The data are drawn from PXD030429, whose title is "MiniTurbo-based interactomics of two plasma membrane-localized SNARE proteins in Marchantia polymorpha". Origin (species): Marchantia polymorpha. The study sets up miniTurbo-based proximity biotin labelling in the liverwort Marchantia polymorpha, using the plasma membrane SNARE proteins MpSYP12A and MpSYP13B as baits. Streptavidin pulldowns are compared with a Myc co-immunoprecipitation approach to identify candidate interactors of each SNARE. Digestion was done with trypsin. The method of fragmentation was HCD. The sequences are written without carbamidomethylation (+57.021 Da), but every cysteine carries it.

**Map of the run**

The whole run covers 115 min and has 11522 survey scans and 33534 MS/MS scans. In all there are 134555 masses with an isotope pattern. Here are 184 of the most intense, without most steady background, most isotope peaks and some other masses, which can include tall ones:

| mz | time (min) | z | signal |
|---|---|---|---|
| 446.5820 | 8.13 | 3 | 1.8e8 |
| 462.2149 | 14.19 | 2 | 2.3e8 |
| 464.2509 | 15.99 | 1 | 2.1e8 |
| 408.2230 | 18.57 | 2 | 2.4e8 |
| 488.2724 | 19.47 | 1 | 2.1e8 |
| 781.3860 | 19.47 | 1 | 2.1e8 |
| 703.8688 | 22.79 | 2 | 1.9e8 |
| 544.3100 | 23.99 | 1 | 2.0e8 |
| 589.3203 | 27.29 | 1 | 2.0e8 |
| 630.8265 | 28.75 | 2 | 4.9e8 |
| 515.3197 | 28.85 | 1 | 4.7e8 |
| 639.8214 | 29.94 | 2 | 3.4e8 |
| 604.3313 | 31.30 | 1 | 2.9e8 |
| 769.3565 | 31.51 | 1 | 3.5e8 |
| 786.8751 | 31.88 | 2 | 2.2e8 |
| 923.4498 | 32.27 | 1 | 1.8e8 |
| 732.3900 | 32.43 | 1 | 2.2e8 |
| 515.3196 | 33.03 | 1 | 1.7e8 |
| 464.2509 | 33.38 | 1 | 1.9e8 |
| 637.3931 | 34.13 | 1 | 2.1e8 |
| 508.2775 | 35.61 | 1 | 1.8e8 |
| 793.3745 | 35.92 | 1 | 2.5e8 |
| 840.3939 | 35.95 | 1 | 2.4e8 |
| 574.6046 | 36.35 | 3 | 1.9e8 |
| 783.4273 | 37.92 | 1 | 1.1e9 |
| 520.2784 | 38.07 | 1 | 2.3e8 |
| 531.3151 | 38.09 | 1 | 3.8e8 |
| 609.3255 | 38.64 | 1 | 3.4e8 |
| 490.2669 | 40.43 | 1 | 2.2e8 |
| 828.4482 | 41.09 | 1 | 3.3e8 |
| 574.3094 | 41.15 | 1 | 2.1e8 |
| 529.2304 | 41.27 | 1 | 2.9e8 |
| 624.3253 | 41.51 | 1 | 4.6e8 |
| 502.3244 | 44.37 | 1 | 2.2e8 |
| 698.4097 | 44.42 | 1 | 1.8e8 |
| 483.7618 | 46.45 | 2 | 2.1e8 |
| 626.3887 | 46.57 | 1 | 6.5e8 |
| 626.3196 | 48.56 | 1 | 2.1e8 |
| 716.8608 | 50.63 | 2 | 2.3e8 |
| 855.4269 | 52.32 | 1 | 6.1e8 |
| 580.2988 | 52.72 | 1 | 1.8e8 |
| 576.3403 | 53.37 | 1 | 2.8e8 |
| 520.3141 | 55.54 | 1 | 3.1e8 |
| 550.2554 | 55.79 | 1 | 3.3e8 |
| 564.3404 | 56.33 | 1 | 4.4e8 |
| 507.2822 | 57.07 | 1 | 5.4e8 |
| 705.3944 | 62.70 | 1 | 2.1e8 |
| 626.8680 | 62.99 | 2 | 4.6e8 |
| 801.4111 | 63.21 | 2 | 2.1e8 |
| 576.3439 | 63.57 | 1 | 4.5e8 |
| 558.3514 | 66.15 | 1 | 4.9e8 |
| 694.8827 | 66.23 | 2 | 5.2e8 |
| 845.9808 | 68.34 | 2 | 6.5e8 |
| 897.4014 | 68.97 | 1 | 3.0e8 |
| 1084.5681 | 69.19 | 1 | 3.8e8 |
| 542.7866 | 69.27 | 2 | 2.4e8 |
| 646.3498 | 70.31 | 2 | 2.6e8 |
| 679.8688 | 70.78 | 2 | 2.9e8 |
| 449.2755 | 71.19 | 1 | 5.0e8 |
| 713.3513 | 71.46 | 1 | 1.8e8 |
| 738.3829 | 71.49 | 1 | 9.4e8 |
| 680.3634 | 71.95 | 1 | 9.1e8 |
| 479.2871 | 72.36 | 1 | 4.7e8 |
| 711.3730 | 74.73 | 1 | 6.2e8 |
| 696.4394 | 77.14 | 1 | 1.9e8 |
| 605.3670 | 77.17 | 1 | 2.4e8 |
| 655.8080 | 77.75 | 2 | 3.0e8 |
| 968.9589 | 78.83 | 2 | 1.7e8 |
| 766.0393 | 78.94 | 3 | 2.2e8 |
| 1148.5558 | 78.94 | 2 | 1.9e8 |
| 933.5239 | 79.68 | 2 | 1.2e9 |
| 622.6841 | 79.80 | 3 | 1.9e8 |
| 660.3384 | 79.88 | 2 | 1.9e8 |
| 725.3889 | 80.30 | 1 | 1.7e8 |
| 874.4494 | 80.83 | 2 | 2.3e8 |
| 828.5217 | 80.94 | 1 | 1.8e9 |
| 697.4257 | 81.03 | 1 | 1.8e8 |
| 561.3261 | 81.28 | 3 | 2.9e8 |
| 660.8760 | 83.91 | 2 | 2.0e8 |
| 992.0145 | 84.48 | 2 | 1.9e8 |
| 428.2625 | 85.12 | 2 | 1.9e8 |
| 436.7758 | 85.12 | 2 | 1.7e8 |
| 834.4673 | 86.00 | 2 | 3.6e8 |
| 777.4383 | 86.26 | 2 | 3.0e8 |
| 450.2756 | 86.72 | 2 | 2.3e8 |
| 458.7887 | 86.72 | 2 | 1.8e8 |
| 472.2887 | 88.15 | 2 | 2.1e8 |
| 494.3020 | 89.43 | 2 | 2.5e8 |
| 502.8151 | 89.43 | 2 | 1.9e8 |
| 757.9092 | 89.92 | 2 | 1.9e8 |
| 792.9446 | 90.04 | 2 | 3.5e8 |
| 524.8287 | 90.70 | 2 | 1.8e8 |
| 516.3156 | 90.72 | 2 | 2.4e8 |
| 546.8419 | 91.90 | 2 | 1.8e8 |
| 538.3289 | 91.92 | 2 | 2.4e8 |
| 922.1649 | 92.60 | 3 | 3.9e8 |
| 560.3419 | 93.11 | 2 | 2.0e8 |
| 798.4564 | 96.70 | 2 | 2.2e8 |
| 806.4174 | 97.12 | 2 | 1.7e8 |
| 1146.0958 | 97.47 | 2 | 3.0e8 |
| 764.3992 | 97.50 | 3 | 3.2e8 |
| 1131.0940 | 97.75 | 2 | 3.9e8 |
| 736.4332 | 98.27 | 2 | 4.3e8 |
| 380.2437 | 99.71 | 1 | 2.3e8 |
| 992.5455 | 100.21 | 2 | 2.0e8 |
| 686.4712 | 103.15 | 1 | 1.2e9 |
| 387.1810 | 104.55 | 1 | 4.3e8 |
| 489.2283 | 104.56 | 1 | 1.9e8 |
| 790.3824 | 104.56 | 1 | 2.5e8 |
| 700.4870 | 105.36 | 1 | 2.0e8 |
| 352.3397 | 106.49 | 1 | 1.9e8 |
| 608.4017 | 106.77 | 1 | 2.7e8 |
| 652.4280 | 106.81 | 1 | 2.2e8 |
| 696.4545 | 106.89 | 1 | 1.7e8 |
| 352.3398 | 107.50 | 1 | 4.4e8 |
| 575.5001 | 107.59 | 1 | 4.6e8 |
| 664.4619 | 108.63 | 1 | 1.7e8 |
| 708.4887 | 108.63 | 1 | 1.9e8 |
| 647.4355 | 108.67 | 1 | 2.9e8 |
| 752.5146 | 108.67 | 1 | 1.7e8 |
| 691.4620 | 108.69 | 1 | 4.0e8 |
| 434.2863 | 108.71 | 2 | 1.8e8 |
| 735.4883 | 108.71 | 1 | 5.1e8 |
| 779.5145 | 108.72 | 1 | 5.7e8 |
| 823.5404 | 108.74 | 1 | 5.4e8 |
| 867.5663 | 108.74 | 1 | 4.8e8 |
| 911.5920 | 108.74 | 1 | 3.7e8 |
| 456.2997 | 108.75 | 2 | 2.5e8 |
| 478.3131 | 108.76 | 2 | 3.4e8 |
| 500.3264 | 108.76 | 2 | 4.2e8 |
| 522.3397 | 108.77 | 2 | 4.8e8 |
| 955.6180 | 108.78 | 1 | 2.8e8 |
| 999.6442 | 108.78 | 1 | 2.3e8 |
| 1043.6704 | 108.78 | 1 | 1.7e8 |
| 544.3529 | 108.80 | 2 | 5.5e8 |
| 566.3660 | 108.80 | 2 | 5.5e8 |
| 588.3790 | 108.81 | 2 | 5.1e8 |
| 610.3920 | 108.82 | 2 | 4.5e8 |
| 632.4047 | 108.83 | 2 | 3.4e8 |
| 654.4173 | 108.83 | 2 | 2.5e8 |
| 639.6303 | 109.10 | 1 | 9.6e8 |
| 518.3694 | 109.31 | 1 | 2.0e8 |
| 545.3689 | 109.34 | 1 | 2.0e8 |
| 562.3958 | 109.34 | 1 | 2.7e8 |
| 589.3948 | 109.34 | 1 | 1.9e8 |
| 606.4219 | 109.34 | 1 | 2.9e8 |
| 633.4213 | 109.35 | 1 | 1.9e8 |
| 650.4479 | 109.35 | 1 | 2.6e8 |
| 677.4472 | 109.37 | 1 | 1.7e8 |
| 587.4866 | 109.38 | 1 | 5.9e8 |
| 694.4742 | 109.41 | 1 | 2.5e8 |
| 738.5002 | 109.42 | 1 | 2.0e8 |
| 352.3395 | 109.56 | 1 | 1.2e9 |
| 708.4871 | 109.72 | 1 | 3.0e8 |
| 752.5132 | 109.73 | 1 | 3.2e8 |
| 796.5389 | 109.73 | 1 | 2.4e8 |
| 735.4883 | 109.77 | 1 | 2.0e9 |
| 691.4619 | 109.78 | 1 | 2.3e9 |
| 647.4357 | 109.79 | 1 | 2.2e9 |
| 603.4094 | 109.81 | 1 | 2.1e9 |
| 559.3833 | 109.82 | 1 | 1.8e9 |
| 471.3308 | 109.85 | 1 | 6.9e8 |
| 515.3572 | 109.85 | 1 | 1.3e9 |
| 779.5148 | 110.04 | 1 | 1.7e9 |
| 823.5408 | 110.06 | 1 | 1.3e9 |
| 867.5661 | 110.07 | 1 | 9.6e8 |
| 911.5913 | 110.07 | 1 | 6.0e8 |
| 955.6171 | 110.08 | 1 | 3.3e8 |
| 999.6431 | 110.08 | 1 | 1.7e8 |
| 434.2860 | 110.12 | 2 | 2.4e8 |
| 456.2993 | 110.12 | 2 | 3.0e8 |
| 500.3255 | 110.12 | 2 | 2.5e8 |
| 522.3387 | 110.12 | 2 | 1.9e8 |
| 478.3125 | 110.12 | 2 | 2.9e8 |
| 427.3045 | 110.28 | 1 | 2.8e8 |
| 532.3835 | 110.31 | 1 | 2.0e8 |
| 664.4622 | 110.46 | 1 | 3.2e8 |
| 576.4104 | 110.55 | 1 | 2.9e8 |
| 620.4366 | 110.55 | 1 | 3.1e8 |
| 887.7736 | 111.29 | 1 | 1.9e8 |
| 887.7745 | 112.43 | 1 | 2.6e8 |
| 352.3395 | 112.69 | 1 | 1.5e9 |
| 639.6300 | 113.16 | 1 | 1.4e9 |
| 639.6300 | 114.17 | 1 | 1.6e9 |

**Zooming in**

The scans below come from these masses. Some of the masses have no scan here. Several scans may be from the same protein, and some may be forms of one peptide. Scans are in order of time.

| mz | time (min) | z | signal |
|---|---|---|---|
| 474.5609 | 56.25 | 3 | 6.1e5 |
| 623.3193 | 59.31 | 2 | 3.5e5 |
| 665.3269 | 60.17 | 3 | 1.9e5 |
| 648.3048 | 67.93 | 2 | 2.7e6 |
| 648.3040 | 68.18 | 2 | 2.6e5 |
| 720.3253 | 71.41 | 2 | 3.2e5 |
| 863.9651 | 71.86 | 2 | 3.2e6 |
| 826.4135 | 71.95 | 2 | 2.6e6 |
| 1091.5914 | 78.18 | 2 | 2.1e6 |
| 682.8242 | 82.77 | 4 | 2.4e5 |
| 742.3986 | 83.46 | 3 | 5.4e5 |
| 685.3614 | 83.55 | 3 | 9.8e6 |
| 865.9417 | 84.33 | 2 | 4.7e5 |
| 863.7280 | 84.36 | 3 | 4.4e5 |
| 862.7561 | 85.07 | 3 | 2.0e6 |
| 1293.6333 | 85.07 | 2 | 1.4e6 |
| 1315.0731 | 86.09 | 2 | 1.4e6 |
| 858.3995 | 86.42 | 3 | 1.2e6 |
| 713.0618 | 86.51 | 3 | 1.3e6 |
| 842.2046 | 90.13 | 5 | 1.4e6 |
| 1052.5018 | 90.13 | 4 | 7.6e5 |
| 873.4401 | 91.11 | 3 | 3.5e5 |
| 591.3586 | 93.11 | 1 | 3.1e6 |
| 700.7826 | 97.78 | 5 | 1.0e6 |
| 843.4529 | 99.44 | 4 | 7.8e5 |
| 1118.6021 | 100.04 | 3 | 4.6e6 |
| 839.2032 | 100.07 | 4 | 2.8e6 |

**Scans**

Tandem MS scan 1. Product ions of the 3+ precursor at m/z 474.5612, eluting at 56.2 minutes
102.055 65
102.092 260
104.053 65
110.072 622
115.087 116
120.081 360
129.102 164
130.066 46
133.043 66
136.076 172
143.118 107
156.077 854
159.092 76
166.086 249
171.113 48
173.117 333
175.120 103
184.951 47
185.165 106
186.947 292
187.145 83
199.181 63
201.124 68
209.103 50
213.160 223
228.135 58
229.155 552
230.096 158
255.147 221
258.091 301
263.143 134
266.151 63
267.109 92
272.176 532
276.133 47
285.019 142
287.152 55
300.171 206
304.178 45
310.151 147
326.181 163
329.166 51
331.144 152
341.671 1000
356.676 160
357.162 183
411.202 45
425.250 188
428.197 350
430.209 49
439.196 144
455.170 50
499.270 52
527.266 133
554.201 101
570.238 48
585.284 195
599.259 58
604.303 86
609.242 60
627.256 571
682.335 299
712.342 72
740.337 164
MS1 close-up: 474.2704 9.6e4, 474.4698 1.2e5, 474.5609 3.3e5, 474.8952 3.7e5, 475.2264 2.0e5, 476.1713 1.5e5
Peptide candidates:
1. TAHEMGIPCVAVH 99%
Assignments:
102.055 → immonium E
104.053 → immonium M
110.072 → immonium H
133.043 → immonium C(cam)
143.118 → internal GI-28
156.077 → y1
171.113 → internal GI
209.103 → internal AH
230.096 → internal PC-28
255.147 → y2
258.091 → internal PC
267.109 → internal HE
310.151 → b3
326.181 → y3
331.144 → internal CVA
341.671 → y6^2
357.162 → internal PCV
411.202 → a4
425.250 → y4
428.197 → internal GIPC
430.209 → internal CVAV
439.196 → b4
455.170 → internal HEMG
527.266 → internal PCVAV
570.238 → b5
585.284 → y5
599.259 → a6
609.242 → b6-18
627.256 → b6
682.335 → y6
712.342 → a7
740.337 → b7

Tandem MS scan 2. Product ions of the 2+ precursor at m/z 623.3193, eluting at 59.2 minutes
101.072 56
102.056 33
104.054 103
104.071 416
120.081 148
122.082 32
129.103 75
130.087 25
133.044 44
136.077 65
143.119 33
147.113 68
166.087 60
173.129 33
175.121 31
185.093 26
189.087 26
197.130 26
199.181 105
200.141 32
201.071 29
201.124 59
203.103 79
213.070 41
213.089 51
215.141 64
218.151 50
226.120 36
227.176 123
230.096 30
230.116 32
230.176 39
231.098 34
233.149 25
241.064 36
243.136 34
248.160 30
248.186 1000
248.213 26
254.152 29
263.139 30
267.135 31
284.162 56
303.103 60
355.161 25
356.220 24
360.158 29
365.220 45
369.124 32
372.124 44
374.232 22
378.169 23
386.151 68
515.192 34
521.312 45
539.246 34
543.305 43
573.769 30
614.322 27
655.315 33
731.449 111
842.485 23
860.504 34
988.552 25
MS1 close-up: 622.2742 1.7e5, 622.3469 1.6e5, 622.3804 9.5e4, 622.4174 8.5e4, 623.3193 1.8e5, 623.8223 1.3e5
Peptide candidates:
1. CPQEPIGVFAK 99%
Assignments:
101.072 → immonium Q
102.056 → immonium E
120.081 → immonium F
129.103 → y1-18
130.087 → y1-17
133.044 → a1
147.113 → y1
200.141 → y2-18
201.124 → y2-17
218.151 → y2
230.096 → a2
355.161 → internal PQE
365.220 → y3
369.124 → b3-17
386.151 → b3
515.192 → b4
521.312 → y5
543.305 → y10^2
614.322 → p-18^2
731.449 → y7
842.485 → y8-18
988.552 → y9

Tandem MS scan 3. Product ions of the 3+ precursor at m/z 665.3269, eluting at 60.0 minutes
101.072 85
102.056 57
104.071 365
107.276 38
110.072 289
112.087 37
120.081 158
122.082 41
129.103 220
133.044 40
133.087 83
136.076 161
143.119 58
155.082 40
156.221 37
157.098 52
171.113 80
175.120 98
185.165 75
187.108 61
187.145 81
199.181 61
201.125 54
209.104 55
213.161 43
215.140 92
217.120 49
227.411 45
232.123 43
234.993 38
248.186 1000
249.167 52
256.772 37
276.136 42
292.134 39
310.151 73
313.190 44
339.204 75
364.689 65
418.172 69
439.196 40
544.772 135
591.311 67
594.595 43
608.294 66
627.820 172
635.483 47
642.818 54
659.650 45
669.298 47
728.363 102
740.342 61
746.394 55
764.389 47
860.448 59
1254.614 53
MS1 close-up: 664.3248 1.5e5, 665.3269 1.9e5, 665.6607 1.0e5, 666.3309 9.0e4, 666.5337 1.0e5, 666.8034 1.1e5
Compared with scan 1, the neutral mass is about 572.30 Da heavier. Recurring here: scan 1's b3, b4 and b7. Moved by the same mass, divided by the ion's charge: scan 1's y1 to 728.363 (y6 here), y6 to 1254.614 (y11 here), y6^2 to 627.820 (y11^2 here).
Peptide candidates:
1. TAHEMGIPCVAVHSTIDR 90%
Assignments:
102.056 → immonium E
110.072 → immonium H
112.087 → immonium R-17
133.044 → immonium C(cam)
155.082 → b2-18
175.120 → y1
310.151 → b3
364.689 → y6^2
439.196 → b4
591.311 → y5
627.820 → y11^2
659.650 → p-17^3
728.363 → y6
740.342 → b7
1254.614 → y11

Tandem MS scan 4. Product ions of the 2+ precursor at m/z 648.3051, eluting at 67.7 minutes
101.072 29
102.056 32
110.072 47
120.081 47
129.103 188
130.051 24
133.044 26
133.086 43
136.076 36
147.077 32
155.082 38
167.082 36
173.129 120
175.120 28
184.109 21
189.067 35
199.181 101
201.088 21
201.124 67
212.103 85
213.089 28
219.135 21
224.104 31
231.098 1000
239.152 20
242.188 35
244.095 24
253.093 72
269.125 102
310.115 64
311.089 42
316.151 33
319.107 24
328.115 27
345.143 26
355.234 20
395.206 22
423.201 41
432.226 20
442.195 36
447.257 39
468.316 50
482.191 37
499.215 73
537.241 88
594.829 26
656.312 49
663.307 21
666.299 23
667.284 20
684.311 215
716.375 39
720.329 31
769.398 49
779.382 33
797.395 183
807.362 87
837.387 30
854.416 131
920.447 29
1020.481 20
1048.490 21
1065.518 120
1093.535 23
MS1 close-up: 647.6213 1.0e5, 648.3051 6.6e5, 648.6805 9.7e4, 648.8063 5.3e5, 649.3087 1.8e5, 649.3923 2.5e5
Peptide candidates:
1. DHGLNFIGPNPD 99%
Assignments:
110.072 → immonium H
120.081 → immonium F
155.082 → internal GP
184.109 → internal PN-28
212.103 → internal PN
213.089 → y2-18
231.098 → y2
253.093 → b2
269.125 → internal GPN
310.115 → b3
328.115 → y3-17
345.143 → y3
395.206 → a4
423.201 → b4
432.226 → internal GLNF
442.195 → y4
482.191 → y5-17
499.215 → y5
537.241 → b5
656.312 → a6
666.299 → b6-18
667.284 → b6-17
684.311 → b6
769.398 → a7
779.382 → b7-18
797.395 → b7
837.387 → b8-17
854.416 → b8
1048.490 → b10-17
1065.518 → b10

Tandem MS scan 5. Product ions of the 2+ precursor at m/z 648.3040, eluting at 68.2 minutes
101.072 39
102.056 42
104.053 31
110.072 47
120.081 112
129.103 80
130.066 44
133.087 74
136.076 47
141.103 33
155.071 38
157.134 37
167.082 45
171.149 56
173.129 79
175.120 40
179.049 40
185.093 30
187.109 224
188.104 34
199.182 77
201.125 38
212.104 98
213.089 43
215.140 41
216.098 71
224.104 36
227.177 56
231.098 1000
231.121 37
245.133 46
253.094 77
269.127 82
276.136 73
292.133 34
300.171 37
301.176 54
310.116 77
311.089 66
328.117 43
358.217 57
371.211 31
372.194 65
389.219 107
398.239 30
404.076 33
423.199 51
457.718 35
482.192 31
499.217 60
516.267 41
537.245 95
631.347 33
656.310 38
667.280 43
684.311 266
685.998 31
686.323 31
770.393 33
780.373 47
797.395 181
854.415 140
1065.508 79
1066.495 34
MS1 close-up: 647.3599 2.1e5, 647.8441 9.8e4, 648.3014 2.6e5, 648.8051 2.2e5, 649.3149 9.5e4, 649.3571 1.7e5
Same precursor as scan 4. Recurring here: that scan's b4, b5, b6, b7, b8, b10, y2 and y5.
Peptide candidates:
1. DHGLNFIGPNPD 99%
Assignments:
110.072 → immonium H
120.081 → immonium F
212.104 → internal PN
213.089 → y2-18
231.098 → y2
253.094 → b2
269.127 → internal GPN
310.116 → b3
328.117 → y3-17
423.199 → b4
482.192 → y5-17
499.217 → y5
537.245 → b5
667.280 → b6-17
684.311 → b6
780.373 → b7-17
797.395 → b7
854.415 → b8
1065.508 → b10

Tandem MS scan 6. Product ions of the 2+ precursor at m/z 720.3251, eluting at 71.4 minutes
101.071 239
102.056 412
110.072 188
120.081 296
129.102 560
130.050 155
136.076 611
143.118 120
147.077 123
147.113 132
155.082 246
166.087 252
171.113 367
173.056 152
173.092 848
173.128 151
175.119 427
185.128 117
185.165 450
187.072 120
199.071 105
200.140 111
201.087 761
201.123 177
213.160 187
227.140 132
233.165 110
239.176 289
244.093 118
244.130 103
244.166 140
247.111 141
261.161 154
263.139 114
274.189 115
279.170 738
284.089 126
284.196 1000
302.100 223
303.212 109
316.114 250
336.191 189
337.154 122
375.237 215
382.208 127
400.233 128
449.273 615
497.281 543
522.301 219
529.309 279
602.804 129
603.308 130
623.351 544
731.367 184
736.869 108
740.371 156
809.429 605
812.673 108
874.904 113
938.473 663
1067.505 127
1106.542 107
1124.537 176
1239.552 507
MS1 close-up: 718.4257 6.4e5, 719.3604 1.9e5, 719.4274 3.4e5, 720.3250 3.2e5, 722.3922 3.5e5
Peptide candidates:
1. AEDGEEWTFTVR 99%
Assignments:
102.056 → immonium E
120.081 → immonium F
173.092 → a2
175.119 → y1
201.087 → b2
274.189 → y2
284.089 → internal EDG-18
302.100 → internal EDG
316.114 → b3
375.237 → y3
522.301 → y4
623.351 → y5
809.429 → y6
938.473 → y7
1067.505 → y8
1124.537 → y9
1239.552 → y10

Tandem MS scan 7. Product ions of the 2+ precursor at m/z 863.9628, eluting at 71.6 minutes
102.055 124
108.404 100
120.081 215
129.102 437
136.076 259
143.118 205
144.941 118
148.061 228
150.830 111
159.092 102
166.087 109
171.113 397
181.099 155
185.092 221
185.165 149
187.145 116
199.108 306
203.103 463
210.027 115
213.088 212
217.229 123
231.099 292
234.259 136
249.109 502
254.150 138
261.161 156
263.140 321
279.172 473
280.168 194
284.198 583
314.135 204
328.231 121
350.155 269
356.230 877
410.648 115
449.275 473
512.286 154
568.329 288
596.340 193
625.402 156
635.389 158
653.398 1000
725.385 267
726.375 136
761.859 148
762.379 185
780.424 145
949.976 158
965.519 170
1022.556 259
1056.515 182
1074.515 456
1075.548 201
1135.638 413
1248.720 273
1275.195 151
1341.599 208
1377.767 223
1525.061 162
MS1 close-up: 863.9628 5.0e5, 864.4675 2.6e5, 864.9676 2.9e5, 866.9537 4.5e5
Peptide candidates:
1. KAGVPTVPGSAGLIETTE 99%
Assignments:
102.055 → immonium E
148.061 → y1
231.099 → y2-18
249.109 → y2
254.150 → internal GVP
284.198 → internal GLI
328.231 → a4
350.155 → y3
356.230 → b4
568.329 → b13^2
625.402 → a7
635.389 → b7-18
653.398 → b7
762.379 → y7
1022.556 → b12
1056.515 → y11-18
1074.515 → y11
1135.638 → b13
1248.720 → b14
1377.767 → b15

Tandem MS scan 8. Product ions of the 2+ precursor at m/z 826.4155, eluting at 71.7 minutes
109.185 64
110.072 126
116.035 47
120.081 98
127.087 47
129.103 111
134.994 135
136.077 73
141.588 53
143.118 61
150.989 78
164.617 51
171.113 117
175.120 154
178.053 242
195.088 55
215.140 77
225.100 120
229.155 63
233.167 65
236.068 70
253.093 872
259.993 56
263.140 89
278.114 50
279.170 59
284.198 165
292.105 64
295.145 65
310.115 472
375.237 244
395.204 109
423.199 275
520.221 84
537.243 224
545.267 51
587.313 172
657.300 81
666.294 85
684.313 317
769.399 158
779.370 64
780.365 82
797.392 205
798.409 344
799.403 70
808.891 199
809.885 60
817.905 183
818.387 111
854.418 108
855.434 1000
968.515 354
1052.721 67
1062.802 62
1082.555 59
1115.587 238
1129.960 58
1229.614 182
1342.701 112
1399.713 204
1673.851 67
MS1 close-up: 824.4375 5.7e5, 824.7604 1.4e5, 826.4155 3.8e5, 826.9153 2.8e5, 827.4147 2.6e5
Compared with scan 4, this peptide measures about 356.22 Da heavier. Recurring here: that scan's b2, b3, b4, b5, b6, b7 and b8. Shifted by that mass: that scan's y2 to 587.313 (y5 here), y4 to 798.409 (y7 here), y5 to 855.434 (y8 here).
Peptide candidates:
1. DHGLNFIGPNPDSIR 99%
Assignments:
110.072 → immonium H
120.081 → immonium F
143.118 → internal GL-28
171.113 → internal GL
175.120 → y1
195.088 → internal HG
225.100 → a2
253.093 → b2
292.105 → b3-18
310.115 → b3
375.237 → y3
395.204 → a4
423.199 → b4
520.221 → b5-17
537.243 → b5
587.313 → y5
666.294 → b6-18
684.313 → b6
769.399 → a7
779.370 → b7-18
780.365 → b7-17
797.392 → b7
798.409 → y7
817.905 → p-17^2
854.418 → b8
855.434 → y8
968.515 → y9
1115.587 → y10
1229.614 → y11
1342.701 → y12
1399.713 → y13

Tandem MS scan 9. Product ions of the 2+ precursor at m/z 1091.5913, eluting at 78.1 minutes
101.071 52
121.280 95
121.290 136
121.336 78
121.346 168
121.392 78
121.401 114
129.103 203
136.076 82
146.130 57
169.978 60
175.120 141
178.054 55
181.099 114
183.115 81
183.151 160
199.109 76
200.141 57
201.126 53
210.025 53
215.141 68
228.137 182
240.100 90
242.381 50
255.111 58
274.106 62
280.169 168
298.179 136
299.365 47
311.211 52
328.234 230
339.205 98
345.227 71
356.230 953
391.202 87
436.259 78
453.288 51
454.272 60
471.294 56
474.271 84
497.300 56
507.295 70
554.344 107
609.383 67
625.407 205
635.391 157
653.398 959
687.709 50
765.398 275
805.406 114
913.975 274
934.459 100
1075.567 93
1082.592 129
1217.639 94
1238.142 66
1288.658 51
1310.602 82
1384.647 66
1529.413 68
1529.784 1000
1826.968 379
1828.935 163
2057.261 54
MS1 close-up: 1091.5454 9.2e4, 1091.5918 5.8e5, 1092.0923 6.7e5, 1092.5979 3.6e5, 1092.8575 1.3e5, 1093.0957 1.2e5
Relative to scan 7, the neutral mass is about 455.26 Da heavier. Shared peaks include scan 7's b4 and b7. Shifted by that mass: that scan's y3 to 805.406 (y7 here), y7 to 1217.639 (y11 here), y11 to 1529.784 (y15 here).
Peptide candidates:
1. KAGVPTVPGSAGLIETTEEAVR 99%
Assignments:
175.120 → y1
181.099 → internal PT-18
183.115 → b2-17
199.109 → internal PT
200.141 → b2
201.126 → internal TV
228.137 → internal AGV
280.169 → internal VPT-18
298.179 → internal VPT
328.234 → a4
339.205 → b4-17
345.227 → y3
356.230 → b4
436.259 → b5-17
453.288 → b5
474.271 → y4
625.407 → a7
635.391 → b7-18
653.398 → b7
765.398 → y15^2
805.406 → y7
913.975 → y18^2
934.459 → y8
1082.592 → p-18^2
1217.639 → y11
1288.658 → y12
1529.784 → y15
1826.968 → y18

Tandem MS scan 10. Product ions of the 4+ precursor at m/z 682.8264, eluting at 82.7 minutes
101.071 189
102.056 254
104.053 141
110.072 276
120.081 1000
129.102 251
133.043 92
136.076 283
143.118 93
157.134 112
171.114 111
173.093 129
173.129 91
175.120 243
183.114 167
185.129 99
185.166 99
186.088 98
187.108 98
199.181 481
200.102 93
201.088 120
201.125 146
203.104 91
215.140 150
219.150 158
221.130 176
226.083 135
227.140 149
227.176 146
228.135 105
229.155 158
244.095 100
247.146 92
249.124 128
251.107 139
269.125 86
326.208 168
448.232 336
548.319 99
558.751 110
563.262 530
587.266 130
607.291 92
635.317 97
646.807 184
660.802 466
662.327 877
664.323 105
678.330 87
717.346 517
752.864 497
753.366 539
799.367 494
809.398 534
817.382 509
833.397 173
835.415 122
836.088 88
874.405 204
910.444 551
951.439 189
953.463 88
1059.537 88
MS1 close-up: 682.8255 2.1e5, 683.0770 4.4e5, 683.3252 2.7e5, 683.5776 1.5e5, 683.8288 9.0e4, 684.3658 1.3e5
Peptide candidates:
1. RCTMLHPGYGFLAENATFVDICR 99%
Assignments:
102.056 → immonium E
104.053 → immonium M
110.072 → immonium H
120.081 → immonium F
133.043 → immonium C(cam)
136.076 → immonium Y
157.134 → internal LA-28
173.093 → internal AT
175.120 → y1
185.129 → internal LA
186.088 → internal NA
201.088 → internal AE
219.150 → internal FV-28
221.130 → internal TF-28
226.083 → internal EN-18
244.095 → internal EN
247.146 → internal FV
249.124 → internal TF
448.232 → y3
558.751 → b9^2
563.262 → y4
587.266 → b10^2
635.317 → internal PGYGFL
660.802 → b11^2
662.327 → y5
678.330 → p-18^4
717.346 → b12^2
752.864 → b13^2
753.366 → b13^2+i
799.367 → b6
809.398 → y6
817.382 → b14^2
874.405 → b15^2
910.444 → y7
951.439 → b17-18^2

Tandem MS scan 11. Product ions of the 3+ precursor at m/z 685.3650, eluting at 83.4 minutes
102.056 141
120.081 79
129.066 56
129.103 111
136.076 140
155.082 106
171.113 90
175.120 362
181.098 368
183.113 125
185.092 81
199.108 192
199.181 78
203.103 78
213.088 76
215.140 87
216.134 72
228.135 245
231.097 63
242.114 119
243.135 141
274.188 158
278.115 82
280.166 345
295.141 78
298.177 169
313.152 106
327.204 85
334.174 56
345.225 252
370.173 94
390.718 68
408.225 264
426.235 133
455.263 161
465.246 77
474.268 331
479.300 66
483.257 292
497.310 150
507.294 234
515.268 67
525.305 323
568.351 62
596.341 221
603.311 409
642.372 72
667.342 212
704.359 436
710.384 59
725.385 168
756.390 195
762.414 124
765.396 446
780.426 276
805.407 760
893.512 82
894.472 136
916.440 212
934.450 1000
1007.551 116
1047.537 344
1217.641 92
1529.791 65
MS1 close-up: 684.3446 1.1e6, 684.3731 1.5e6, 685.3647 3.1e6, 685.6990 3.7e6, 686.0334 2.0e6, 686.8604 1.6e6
Compared with scan 9, the neutral mass is about 128.09 Da lighter. The peaks in common include scan 9's y1, y3, y4, y7, y8, y11, y15 and y15^2. Moved by the same mass: that scan's b4 to 228.135 (b3 here), b7 to 525.305 (b6 here).
Peptide candidates:
1. AGVPTVPGSAGLIETTEEAVR 99%
Assignments:
102.056 → immonium E
129.066 → b2
155.082 → internal PG
171.113 → internal GL
175.120 → y1
181.098 → internal PT-18
185.092 → internal TT-18
199.108 → internal PT
203.103 → internal TT
213.088 → internal ET-18
215.140 → internal IE-28
228.135 → b3
231.097 → internal ET
242.114 → internal PGS
243.135 → internal IE
274.188 → y2
280.166 → internal VPT-18
298.177 → internal VPT
313.152 → internal PGSA
345.225 → y3
370.173 → internal PGSAG
408.225 → b5-18
426.235 → b5
474.268 → y4
483.257 → internal PGSAGL
497.310 → a6
507.294 → b6-18
515.268 → y9-18^2
525.305 → b6
603.311 → y5
704.359 → y6
756.390 → y15-18^2
765.396 → y15^2
805.407 → y7
894.472 → b11
916.440 → y8-18
934.450 → y8
1007.551 → b12
1047.537 → y9
1217.641 → y11
1529.791 → y15

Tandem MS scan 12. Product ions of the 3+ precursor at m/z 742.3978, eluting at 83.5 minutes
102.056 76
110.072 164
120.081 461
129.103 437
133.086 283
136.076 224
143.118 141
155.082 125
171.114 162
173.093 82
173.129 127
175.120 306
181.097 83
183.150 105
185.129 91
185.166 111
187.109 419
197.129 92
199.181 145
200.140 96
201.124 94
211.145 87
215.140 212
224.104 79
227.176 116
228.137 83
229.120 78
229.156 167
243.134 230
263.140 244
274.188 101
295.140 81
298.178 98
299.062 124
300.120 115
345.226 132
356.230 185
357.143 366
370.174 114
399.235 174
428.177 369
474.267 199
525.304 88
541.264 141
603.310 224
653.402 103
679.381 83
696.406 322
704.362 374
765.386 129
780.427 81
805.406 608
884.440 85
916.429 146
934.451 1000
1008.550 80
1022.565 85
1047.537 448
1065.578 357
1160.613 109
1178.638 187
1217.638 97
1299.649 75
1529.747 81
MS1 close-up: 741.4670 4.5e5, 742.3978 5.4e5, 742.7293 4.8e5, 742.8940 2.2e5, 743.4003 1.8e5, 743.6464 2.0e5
Peptide candidates: not identified

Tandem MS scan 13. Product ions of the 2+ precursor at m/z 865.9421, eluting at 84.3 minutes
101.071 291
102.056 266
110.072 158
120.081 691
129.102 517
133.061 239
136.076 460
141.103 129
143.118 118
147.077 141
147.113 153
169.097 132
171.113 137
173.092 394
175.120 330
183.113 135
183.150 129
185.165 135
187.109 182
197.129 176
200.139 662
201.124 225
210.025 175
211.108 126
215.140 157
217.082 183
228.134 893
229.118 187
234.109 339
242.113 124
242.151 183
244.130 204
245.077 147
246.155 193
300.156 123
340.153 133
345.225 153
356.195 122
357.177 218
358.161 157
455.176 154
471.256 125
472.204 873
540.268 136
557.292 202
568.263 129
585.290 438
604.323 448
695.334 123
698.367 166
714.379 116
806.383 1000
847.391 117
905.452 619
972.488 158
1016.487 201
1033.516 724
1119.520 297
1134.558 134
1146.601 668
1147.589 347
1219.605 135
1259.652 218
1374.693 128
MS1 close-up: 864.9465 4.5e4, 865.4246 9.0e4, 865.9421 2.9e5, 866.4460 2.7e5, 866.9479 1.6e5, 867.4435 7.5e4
Peptide candidates:
1. NLEDIIQVSDGAMVAR 99%
Assignments:
101.071 → immonium Q
102.056 → immonium E
143.118 → internal VA-28
169.097 → internal VS-18
171.113 → internal VA
175.120 → y1
187.109 → internal VS
200.139 → a2
201.124 → internal DI-28
211.108 → b2-17
217.082 → internal ED-28
228.134 → b2
229.118 → internal DI
242.151 → internal IQ
245.077 → internal ED
246.155 → y2
340.153 → b3-17
345.225 → y3
357.177 → b3
358.161 → internal LED
455.176 → b4-17
472.204 → b4
557.292 → a5
568.263 → b5-17
585.290 → b5
604.323 → y6
698.367 → b6
806.383 → y8
905.452 → y9
1016.487 → y10-17
1033.516 → y10
1146.601 → y11
1374.693 → y13

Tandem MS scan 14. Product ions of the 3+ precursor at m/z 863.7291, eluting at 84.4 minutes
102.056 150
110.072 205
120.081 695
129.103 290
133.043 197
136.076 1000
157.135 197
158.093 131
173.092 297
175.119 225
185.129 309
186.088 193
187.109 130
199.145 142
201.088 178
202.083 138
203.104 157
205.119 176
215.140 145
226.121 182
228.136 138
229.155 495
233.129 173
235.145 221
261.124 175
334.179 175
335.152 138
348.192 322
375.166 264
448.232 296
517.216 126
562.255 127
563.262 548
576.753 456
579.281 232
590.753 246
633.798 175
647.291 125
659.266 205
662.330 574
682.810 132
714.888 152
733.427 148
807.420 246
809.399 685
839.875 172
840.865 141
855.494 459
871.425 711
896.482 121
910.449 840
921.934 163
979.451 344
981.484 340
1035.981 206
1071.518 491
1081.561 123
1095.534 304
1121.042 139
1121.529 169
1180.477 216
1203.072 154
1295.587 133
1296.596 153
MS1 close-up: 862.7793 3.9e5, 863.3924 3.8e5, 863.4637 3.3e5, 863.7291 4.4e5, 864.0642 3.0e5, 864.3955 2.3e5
Peptide candidates:
1. CTM(+15.99)LHPGYGFLAENATFVDICR with an M+1 precursor 99%
Assignments:
102.056 → immonium E
110.072 → immonium H
120.081 → immonium F
133.043 → a1
136.076 → immonium Y
157.135 → internal LA-28
158.093 → y1-17
173.092 → internal AT
175.119 → y1
185.129 → internal LA
186.088 → internal NA
201.088 → internal AE
335.152 → y2
348.192 → internal TFV
375.166 → internal PGYG
448.232 → y3
517.216 → b9^2
563.262 → y4
590.753 → b10^2
647.291 → b11^2
659.266 → b5
662.330 → y5
682.810 → b12^2
809.399 → y6
839.875 → b15^2
910.449 → y7
981.484 → y8
1095.534 → y9
1180.477 → b10

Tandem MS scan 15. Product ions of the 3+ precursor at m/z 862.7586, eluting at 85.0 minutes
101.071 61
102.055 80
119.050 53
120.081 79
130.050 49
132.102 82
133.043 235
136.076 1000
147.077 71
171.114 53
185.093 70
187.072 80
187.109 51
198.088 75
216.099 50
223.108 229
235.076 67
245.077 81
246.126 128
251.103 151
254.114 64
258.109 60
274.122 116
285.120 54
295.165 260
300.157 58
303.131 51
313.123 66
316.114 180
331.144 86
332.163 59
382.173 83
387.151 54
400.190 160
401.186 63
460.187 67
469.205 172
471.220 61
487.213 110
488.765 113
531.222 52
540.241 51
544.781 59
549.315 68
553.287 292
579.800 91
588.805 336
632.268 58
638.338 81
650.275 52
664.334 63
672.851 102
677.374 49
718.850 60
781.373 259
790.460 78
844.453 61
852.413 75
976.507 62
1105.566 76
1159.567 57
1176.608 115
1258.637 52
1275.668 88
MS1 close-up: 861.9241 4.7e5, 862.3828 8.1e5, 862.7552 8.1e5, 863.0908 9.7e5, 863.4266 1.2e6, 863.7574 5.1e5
Peptide candidates:
1. QALHVQLADEAVCIGEAPSSQSYL 90%
Assignments:
101.071 → a1
102.055 → immonium E
132.102 → y1
133.043 → immonium C(cam)
136.076 → immonium Y
171.114 → internal AV
185.093 → internal PS
187.072 → internal AD
198.088 → internal SQ-18
216.099 → internal SQ
223.108 → internal SY-28
245.077 → internal DE
246.126 → internal CI-28
251.103 → internal SY
258.109 → internal GEA
274.122 → internal CI
285.120 → internal SSQ-18
295.165 → y2
300.157 → internal LAD
303.131 → internal SSQ
316.114 → internal ADE
331.144 → internal AVC
387.151 → internal ADEA
460.187 → internal EAVC
487.213 → internal PSSQS
488.765 → b9^2
549.315 → b5
553.287 → b10^2
579.800 → b11-18^2
588.805 → b11^2
638.338 → b12^2
650.275 → internal PSSQSY
677.374 → b6
781.373 → y7
790.460 → b7
852.413 → y8
1105.566 → b10
1159.567 → b11-17
1176.608 → b11
1258.637 → b12-17
1275.668 → b12

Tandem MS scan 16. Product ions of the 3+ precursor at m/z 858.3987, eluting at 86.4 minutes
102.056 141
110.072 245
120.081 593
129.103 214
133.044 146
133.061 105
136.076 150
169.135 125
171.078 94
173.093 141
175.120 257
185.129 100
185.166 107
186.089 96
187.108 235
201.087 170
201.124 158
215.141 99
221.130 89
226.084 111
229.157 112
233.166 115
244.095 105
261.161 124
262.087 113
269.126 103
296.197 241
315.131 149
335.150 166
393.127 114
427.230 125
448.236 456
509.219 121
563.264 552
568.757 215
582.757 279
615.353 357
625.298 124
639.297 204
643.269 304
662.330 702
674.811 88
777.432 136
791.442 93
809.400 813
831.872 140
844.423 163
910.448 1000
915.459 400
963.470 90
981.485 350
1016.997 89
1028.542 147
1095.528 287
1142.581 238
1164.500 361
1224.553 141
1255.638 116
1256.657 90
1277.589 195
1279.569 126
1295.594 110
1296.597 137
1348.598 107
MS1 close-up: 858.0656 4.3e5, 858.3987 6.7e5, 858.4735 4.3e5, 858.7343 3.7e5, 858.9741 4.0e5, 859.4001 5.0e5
Peptide candidates:
1. CTMLHPGYGFLAENATFVDICR with an M+1 precursor 99%
Assignments:
102.056 → immonium E
110.072 → immonium H
120.081 → immonium F
133.044 → a1
136.076 → immonium Y
173.093 → internal AT
175.120 → y1
185.129 → internal LA
186.089 → internal NA
201.087 → internal AE
226.084 → internal EN-18
233.166 → internal FL-28
244.095 → internal EN
261.161 → internal FL
262.087 → b2
315.131 → internal AEN
335.150 → y2
393.127 → b3
448.236 → y3
509.219 → b9^2
563.264 → y4
582.757 → b10^2
639.297 → b11^2
643.269 → b5
662.330 → y5
674.811 → b12^2
809.400 → y6
831.872 → b15^2
910.448 → y7
963.470 → y8-18
981.485 → y8
1095.528 → y9
1164.500 → b10
1224.553 → y10
1277.589 → b11
1295.594 → y11
1296.597 → y11+i

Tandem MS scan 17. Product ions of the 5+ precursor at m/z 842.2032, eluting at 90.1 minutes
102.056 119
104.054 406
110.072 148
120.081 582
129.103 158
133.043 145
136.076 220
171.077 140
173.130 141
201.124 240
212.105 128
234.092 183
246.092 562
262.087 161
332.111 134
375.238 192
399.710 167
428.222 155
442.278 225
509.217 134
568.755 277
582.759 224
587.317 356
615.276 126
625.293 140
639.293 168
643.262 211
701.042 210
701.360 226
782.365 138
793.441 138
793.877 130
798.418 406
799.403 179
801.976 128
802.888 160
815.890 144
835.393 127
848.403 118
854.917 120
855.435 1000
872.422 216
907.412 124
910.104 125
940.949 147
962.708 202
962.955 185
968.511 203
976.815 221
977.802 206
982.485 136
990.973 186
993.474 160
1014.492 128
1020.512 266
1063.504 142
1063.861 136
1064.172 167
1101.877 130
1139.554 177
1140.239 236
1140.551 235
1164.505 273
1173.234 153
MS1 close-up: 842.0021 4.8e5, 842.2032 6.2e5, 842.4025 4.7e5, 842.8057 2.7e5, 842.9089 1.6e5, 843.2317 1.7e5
Peptide candidates:
1. CTMLHPGYGFLAENATFVDICRDHGLNFIGPNPDSIR with an M+2 precursor 80%
Assignments:
102.056 → immonium E
104.054 → immonium M
110.072 → immonium H
120.081 → immonium F
133.043 → a1
136.076 → immonium Y
173.130 → internal SI-28
201.124 → internal SI
212.105 → internal PN
234.092 → a2
262.087 → b2
375.238 → y3
399.710 → y7^2
428.222 → y8^2
509.217 → b9^2
582.759 → b10^2
587.317 → y5
615.276 → a5
639.293 → b11^2
643.262 → b5
701.360 → y6
798.418 → y7
848.403 → y22^3
855.435 → y8
910.104 → y24^3
968.511 → y9
976.815 → y26^3
1014.492 → y27^3
1063.504 → y28^3
1139.554 → y20-17^2
1164.505 → b10

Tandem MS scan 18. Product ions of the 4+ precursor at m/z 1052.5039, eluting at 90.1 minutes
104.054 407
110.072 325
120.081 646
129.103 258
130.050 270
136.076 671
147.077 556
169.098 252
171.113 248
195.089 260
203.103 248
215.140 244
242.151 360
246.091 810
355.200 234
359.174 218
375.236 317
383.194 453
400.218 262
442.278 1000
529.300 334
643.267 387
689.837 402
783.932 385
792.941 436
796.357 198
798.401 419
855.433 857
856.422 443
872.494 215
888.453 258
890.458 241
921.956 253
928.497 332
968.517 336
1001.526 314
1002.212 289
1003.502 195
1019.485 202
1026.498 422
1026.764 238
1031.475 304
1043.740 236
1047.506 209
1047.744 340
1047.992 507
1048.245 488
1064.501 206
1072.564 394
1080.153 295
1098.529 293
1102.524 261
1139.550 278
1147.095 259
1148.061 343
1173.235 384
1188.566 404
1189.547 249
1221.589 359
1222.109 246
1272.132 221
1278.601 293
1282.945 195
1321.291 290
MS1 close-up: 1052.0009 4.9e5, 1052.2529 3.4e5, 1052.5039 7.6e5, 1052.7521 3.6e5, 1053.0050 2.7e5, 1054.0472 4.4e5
Peptide candidates:
1. CTMLHPGYGFLAENATFVDICRDHGLNFIGPNPDSIR with an M+2 precursor 90%
Assignments:
104.054 → immonium M
110.072 → immonium H
120.081 → immonium F
136.076 → immonium Y
375.236 → y3
643.267 → b5
796.357 → b14^2
798.401 → y7
855.433 → y8
968.517 → y9
1047.506 → p-18^4
1047.744 → p-17^4
1047.992 → p-17^4+i
1048.245 → p-17^4+2i
1098.529 → y19^2
1139.550 → y20-17^2
1148.061 → y20^2
1221.589 → y21^2
1272.132 → y22^2

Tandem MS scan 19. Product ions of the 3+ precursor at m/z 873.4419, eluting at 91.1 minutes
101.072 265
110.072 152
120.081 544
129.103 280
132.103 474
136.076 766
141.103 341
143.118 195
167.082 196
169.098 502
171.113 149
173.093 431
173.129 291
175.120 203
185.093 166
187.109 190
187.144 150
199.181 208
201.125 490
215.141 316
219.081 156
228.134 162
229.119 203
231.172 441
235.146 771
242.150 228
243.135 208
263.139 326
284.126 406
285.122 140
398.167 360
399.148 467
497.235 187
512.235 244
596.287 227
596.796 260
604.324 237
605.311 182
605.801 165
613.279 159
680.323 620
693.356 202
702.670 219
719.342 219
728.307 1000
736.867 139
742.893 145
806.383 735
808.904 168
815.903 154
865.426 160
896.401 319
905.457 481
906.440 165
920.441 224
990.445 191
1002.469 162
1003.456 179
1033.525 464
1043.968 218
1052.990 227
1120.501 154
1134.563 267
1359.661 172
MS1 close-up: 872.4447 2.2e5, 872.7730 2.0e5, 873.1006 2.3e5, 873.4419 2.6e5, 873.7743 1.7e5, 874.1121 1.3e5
Relative to scan 13, the neutral mass is about 887.43 Da heavier. Shared peaks include that scan's y1, y6, y8, y9 and y10. Moved by the same mass: that scan's b4 to 1359.661 (b12 here).
Peptide candidates:
1. IESSDSLRNLEDIIQVSDGAMVAR 90%
Assignments:
101.072 → immonium Q
175.120 → y1
215.141 → a2
243.135 → b2
604.324 → y6
680.323 → b12^2
719.342 → y7
736.867 → b13^2
806.383 → y8
808.904 → y15^2
905.457 → y9
1002.469 → b9
1033.525 → y10
1359.661 → b12

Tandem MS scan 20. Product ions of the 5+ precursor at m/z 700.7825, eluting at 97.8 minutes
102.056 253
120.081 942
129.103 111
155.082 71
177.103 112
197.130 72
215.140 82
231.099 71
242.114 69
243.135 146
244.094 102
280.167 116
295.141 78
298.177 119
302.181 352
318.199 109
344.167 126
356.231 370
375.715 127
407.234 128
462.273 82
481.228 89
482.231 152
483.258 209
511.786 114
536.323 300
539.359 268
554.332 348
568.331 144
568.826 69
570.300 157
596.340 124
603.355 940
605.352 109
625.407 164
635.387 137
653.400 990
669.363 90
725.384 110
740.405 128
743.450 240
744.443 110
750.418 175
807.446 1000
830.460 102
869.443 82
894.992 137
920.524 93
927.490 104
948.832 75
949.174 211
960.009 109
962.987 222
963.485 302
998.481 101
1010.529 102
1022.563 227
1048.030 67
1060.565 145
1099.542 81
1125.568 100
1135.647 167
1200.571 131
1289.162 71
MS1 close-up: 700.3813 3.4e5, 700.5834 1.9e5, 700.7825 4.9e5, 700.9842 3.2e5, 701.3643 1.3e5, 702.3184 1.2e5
Peptide candidates:
1. KAGVPTVPGSAGLIETTEEAVRVANEIGFPVM(+15.99)IK with an M+3 precursor 90%
Assignments:
102.056 → immonium E
120.081 → immonium F
129.103 → y1-18
155.082 → internal PG
197.130 → internal VP
215.140 → internal IE-28
231.099 → internal ET
242.114 → internal PGS
243.135 → internal IE
244.094 → internal NE
280.167 → internal VPT-18
298.177 → internal VPT
302.181 → y5^2
318.199 → b7-18^2
344.167 → internal PVM(+15.99)
356.231 → b4
375.715 → y6^2
407.234 → y3
483.258 → internal PGSAGL
511.786 → b12^2
536.323 → b6-18
539.359 → y5-64
554.332 → b6
568.331 → b13^2
603.355 → y5
625.407 → a7
635.387 → b7-18
653.400 → b7
743.450 → y7-64
750.418 → y6
807.446 → y7
830.460 → y15^2
894.992 → y16^2
920.524 → y8
948.832 → y27^3
949.174 → y27^3+i
1022.563 → b12
1060.565 → y19^2
1135.647 → b13

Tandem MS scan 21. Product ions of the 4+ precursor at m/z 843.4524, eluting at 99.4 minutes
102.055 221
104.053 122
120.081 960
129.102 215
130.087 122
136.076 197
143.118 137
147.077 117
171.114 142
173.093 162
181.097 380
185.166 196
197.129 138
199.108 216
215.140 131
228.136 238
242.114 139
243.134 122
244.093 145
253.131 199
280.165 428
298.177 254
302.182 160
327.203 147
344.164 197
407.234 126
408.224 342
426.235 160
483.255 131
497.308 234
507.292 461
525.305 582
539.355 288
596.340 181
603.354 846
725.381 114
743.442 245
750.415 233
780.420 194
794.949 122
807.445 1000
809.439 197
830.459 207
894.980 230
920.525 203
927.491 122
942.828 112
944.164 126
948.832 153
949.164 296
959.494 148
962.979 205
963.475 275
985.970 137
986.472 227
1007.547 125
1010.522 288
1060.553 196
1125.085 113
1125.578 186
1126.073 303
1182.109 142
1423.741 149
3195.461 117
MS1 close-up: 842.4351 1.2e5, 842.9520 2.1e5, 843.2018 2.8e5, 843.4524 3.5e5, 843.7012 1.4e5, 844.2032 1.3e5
Peptide candidates:
1. AGVPTVPGSAGLIETTEEAVRVANEIGFPVM(+15.99)IK with an M+2 precursor 90%
Assignments:
102.055 → immonium E
104.053 → immonium M
120.081 → immonium F
129.102 → y1-18
130.087 → y1-17
143.118 → internal GL-28
171.114 → internal GL
181.097 → internal PT-18
197.129 → internal VP
199.108 → internal PT
215.140 → internal IE-28
228.136 → b3
242.114 → internal PGS
243.134 → internal IE
244.093 → internal NE
280.165 → internal VPT-18
298.177 → internal VPT
302.182 → y5^2
344.164 → internal PVM(+15.99)
407.234 → y3
408.224 → b5-18
426.235 → b5
483.255 → internal PGSAGL
497.308 → a6
507.292 → b6-18
525.305 → b6
539.355 → y5-64
603.354 → y5
743.442 → y7-64
750.415 → y6
794.949 → y14^2
807.445 → y7
830.459 → y15^2
894.980 → y16^2
920.525 → y8
948.832 → y27^3
949.164 → y27^3+i
959.494 → y17^2
1007.547 → b12
1060.553 → y19^2
1125.085 → y20^2
1125.578 → y20^2+i
1126.073 → y20^2+2i
1423.741 → b29-17^2

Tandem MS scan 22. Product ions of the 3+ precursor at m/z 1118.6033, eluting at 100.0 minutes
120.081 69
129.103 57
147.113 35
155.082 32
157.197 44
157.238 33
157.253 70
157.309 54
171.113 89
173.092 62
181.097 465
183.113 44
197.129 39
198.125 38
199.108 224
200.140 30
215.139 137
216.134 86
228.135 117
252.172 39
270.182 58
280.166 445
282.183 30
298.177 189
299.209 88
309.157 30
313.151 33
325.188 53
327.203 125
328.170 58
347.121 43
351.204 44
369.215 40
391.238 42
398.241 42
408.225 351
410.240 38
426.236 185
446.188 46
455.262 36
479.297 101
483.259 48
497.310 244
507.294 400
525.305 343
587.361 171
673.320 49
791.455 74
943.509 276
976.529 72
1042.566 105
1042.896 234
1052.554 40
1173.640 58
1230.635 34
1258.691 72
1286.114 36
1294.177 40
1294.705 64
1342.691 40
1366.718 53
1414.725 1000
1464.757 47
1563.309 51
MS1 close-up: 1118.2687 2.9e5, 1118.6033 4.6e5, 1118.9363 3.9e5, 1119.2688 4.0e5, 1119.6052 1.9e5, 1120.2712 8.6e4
Peptide candidates:
1. AGVPTVPGSAGLIETTEEAVRVANEIGFPVMIK with an M+1 precursor 90%
Assignments:
120.081 → immonium F
129.103 → y1-18
147.113 → y1
155.082 → internal PG
171.113 → internal GL
181.097 → internal PT-18
197.129 → internal VP
199.108 → internal PT
200.140 → a3
228.135 → b3
280.166 → internal VPT-18
298.177 → internal VPT
313.151 → internal PGSA
325.188 → b4
328.170 → internal PVM
391.238 → y3
398.241 → a5
408.225 → b5-18
426.236 → b5
483.259 → internal PGSAGL
497.310 → a6
507.294 → b6-18
525.305 → b6
587.361 → y5
791.455 → y7
1052.554 → y19^2
1173.640 → y21^2
1258.691 → y23^2
1294.177 → y24^2
1414.725 → y27^2
1563.309 → y30^2

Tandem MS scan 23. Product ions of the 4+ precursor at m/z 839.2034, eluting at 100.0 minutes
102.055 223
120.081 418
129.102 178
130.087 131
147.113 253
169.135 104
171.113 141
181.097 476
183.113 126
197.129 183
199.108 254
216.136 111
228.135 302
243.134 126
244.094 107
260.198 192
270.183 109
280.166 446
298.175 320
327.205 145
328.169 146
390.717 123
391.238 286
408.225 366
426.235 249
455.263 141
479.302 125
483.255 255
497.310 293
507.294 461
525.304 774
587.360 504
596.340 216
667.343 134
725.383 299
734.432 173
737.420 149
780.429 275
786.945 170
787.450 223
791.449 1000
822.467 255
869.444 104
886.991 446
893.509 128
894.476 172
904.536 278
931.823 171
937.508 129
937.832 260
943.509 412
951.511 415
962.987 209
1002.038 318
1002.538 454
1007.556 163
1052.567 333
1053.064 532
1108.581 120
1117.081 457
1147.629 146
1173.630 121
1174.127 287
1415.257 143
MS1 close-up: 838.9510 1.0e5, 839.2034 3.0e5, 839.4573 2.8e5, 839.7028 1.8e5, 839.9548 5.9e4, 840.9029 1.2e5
Peptide candidates:
1. AGVPTVPGSAGLIETTEEAVRVANEIGFPVMIK with an M+1 precursor 99%
Assignments:
102.055 → immonium E
120.081 → immonium F
129.102 → y1-18
130.087 → y1-17
147.113 → y1
169.135 → internal VP-28
171.113 → internal GL
181.097 → internal PT-18
197.129 → internal VP
199.108 → internal PT
228.135 → b3
243.134 → internal IE
244.094 → internal NE
260.198 → y2
280.166 → internal VPT-18
298.175 → internal VPT
328.169 → internal PVM
391.238 → y3
408.225 → b5-18
426.235 → b5
483.255 → internal PGSAGL
497.310 → a6
507.294 → b6-18
525.304 → b6
587.360 → y5
734.432 → y6
737.420 → y13^2
786.945 → y14^2
787.450 → y14^2+i
791.449 → y7
822.467 → y15^2
886.991 → y16^2
894.476 → b11
904.536 → y8
943.509 → y27^3
951.511 → y17^2
1002.038 → y18^2
1002.538 → y18^2+i
1007.556 → b12
1052.567 → y19^2
1053.064 → y19^2+i
1108.581 → y20-17^2
1117.081 → y20^2
1147.629 → y10
1173.630 → y21^2
1174.127 → y21^2+i

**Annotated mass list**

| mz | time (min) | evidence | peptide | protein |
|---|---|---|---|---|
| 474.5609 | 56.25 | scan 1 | TAHEMGIPCVAVH | Biotin carboxylase (A0A176W9Z8) |
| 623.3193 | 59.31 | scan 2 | CPQEPIGVFAK | Pyruvate kinase (A0A176VLF3) |
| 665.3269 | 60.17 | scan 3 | TAHEMGIPCVAVHSTIDR | Biotin carboxylase (A0A176W9Z8) |
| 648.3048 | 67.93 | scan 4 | DHGLNFIGPNPD | Biotin carboxylase (A0A176W9Z8) |
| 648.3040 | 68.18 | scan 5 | DHGLNFIGPNPD | Biotin carboxylase (A0A176W9Z8) |
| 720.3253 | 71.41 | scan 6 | AEDGEEWTFTVR | Pyruvate kinase (A0A176VLF3) |
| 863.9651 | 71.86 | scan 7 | KAGVPTVPGSAGLIETTE | Biotin carboxylase (A0A176W9Z8) |
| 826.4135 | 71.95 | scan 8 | DHGLNFIGPNPDSIR | Biotin carboxylase (A0A176W9Z8) |
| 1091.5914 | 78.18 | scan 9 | KAGVPTVPGSAGLIETTEEAVR | Biotin carboxylase (A0A176W9Z8) |
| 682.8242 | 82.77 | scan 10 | RCTMLHPGYGFLAENATFVDICR | Biotin carboxylase (A0A176W9Z8) |
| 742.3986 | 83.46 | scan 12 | unassigned | - |
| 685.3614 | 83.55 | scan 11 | AGVPTVPGSAGLIETTEEAVR | Biotin carboxylase (A0A176W9Z8) |
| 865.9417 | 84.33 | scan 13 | NLEDIIQVSDGAMVAR | Pyruvate kinase (A0A176VLF3) |
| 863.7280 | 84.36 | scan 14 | CTM(+15.99)LHPGYGFLAENATFVDICR with an M+1 precursor | Biotin carboxylase (A0A176W9Z8) |
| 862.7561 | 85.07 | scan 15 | QALHVQLADEAVCIGEAPSSQSYL | Biotin carboxylase (A0A176W9Z8) |
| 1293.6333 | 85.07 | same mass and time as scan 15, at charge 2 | QALHVQLADEAVCIGEAPSSQSYL | Biotin carboxylase (A0A176W9Z8) |
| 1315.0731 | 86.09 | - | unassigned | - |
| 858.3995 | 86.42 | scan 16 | CTMLHPGYGFLAENATFVDICR with an M+1 precursor | Biotin carboxylase (A0A176W9Z8) |
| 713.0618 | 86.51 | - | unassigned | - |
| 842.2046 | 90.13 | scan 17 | CTMLHPGYGFLAENATFVDICRDHGLNFIGPNPDSIR with an M+2 precursor (uncertain) | Biotin carboxylase (A0A176W9Z8), if the peptide is right |
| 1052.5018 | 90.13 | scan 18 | CTMLHPGYGFLAENATFVDICRDHGLNFIGPNPDSIR with an M+2 precursor | Biotin carboxylase (A0A176W9Z8) |
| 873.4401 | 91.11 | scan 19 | IESSDSLRNLEDIIQVSDGAMVAR | Pyruvate kinase (A0A176VLF3) |
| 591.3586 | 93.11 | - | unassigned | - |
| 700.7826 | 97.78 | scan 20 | KAGVPTVPGSAGLIETTEEAVRVANEIGFPVM(+15.99)IK with an M+3 precursor | Biotin carboxylase (A0A176W9Z8) |
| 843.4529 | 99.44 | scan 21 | AGVPTVPGSAGLIETTEEAVRVANEIGFPVM(+15.99)IK with an M+2 precursor | Biotin carboxylase (A0A176W9Z8) |
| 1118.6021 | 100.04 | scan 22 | AGVPTVPGSAGLIETTEEAVRVANEIGFPVMIK with an M+1 precursor | Biotin carboxylase (A0A176W9Z8) |
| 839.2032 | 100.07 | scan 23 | AGVPTVPGSAGLIETTEEAVRVANEIGFPVMIK with an M+1 precursor | Biotin carboxylase (A0A176W9Z8) |

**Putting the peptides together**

- Scans 1, 3, 4, 5, 7, 8, 9, 10, 11, 14, 15, 16, 18, 20, 21, 22 and 23: 13 peptides of Biotin carboxylase (AXG93_669s1170, A0A176W9Z8). These scans cover residues 117-158, 171-208 and 222-255 of its 567 residues. Scan 17 may belong here too.
- Scans 2, 6, 13 and 19: 4 peptides of Pyruvate kinase (AXG93_3833s1110, A0A176VLF3). These scans cover residues 224-235 and 359-393 of its 629 residues.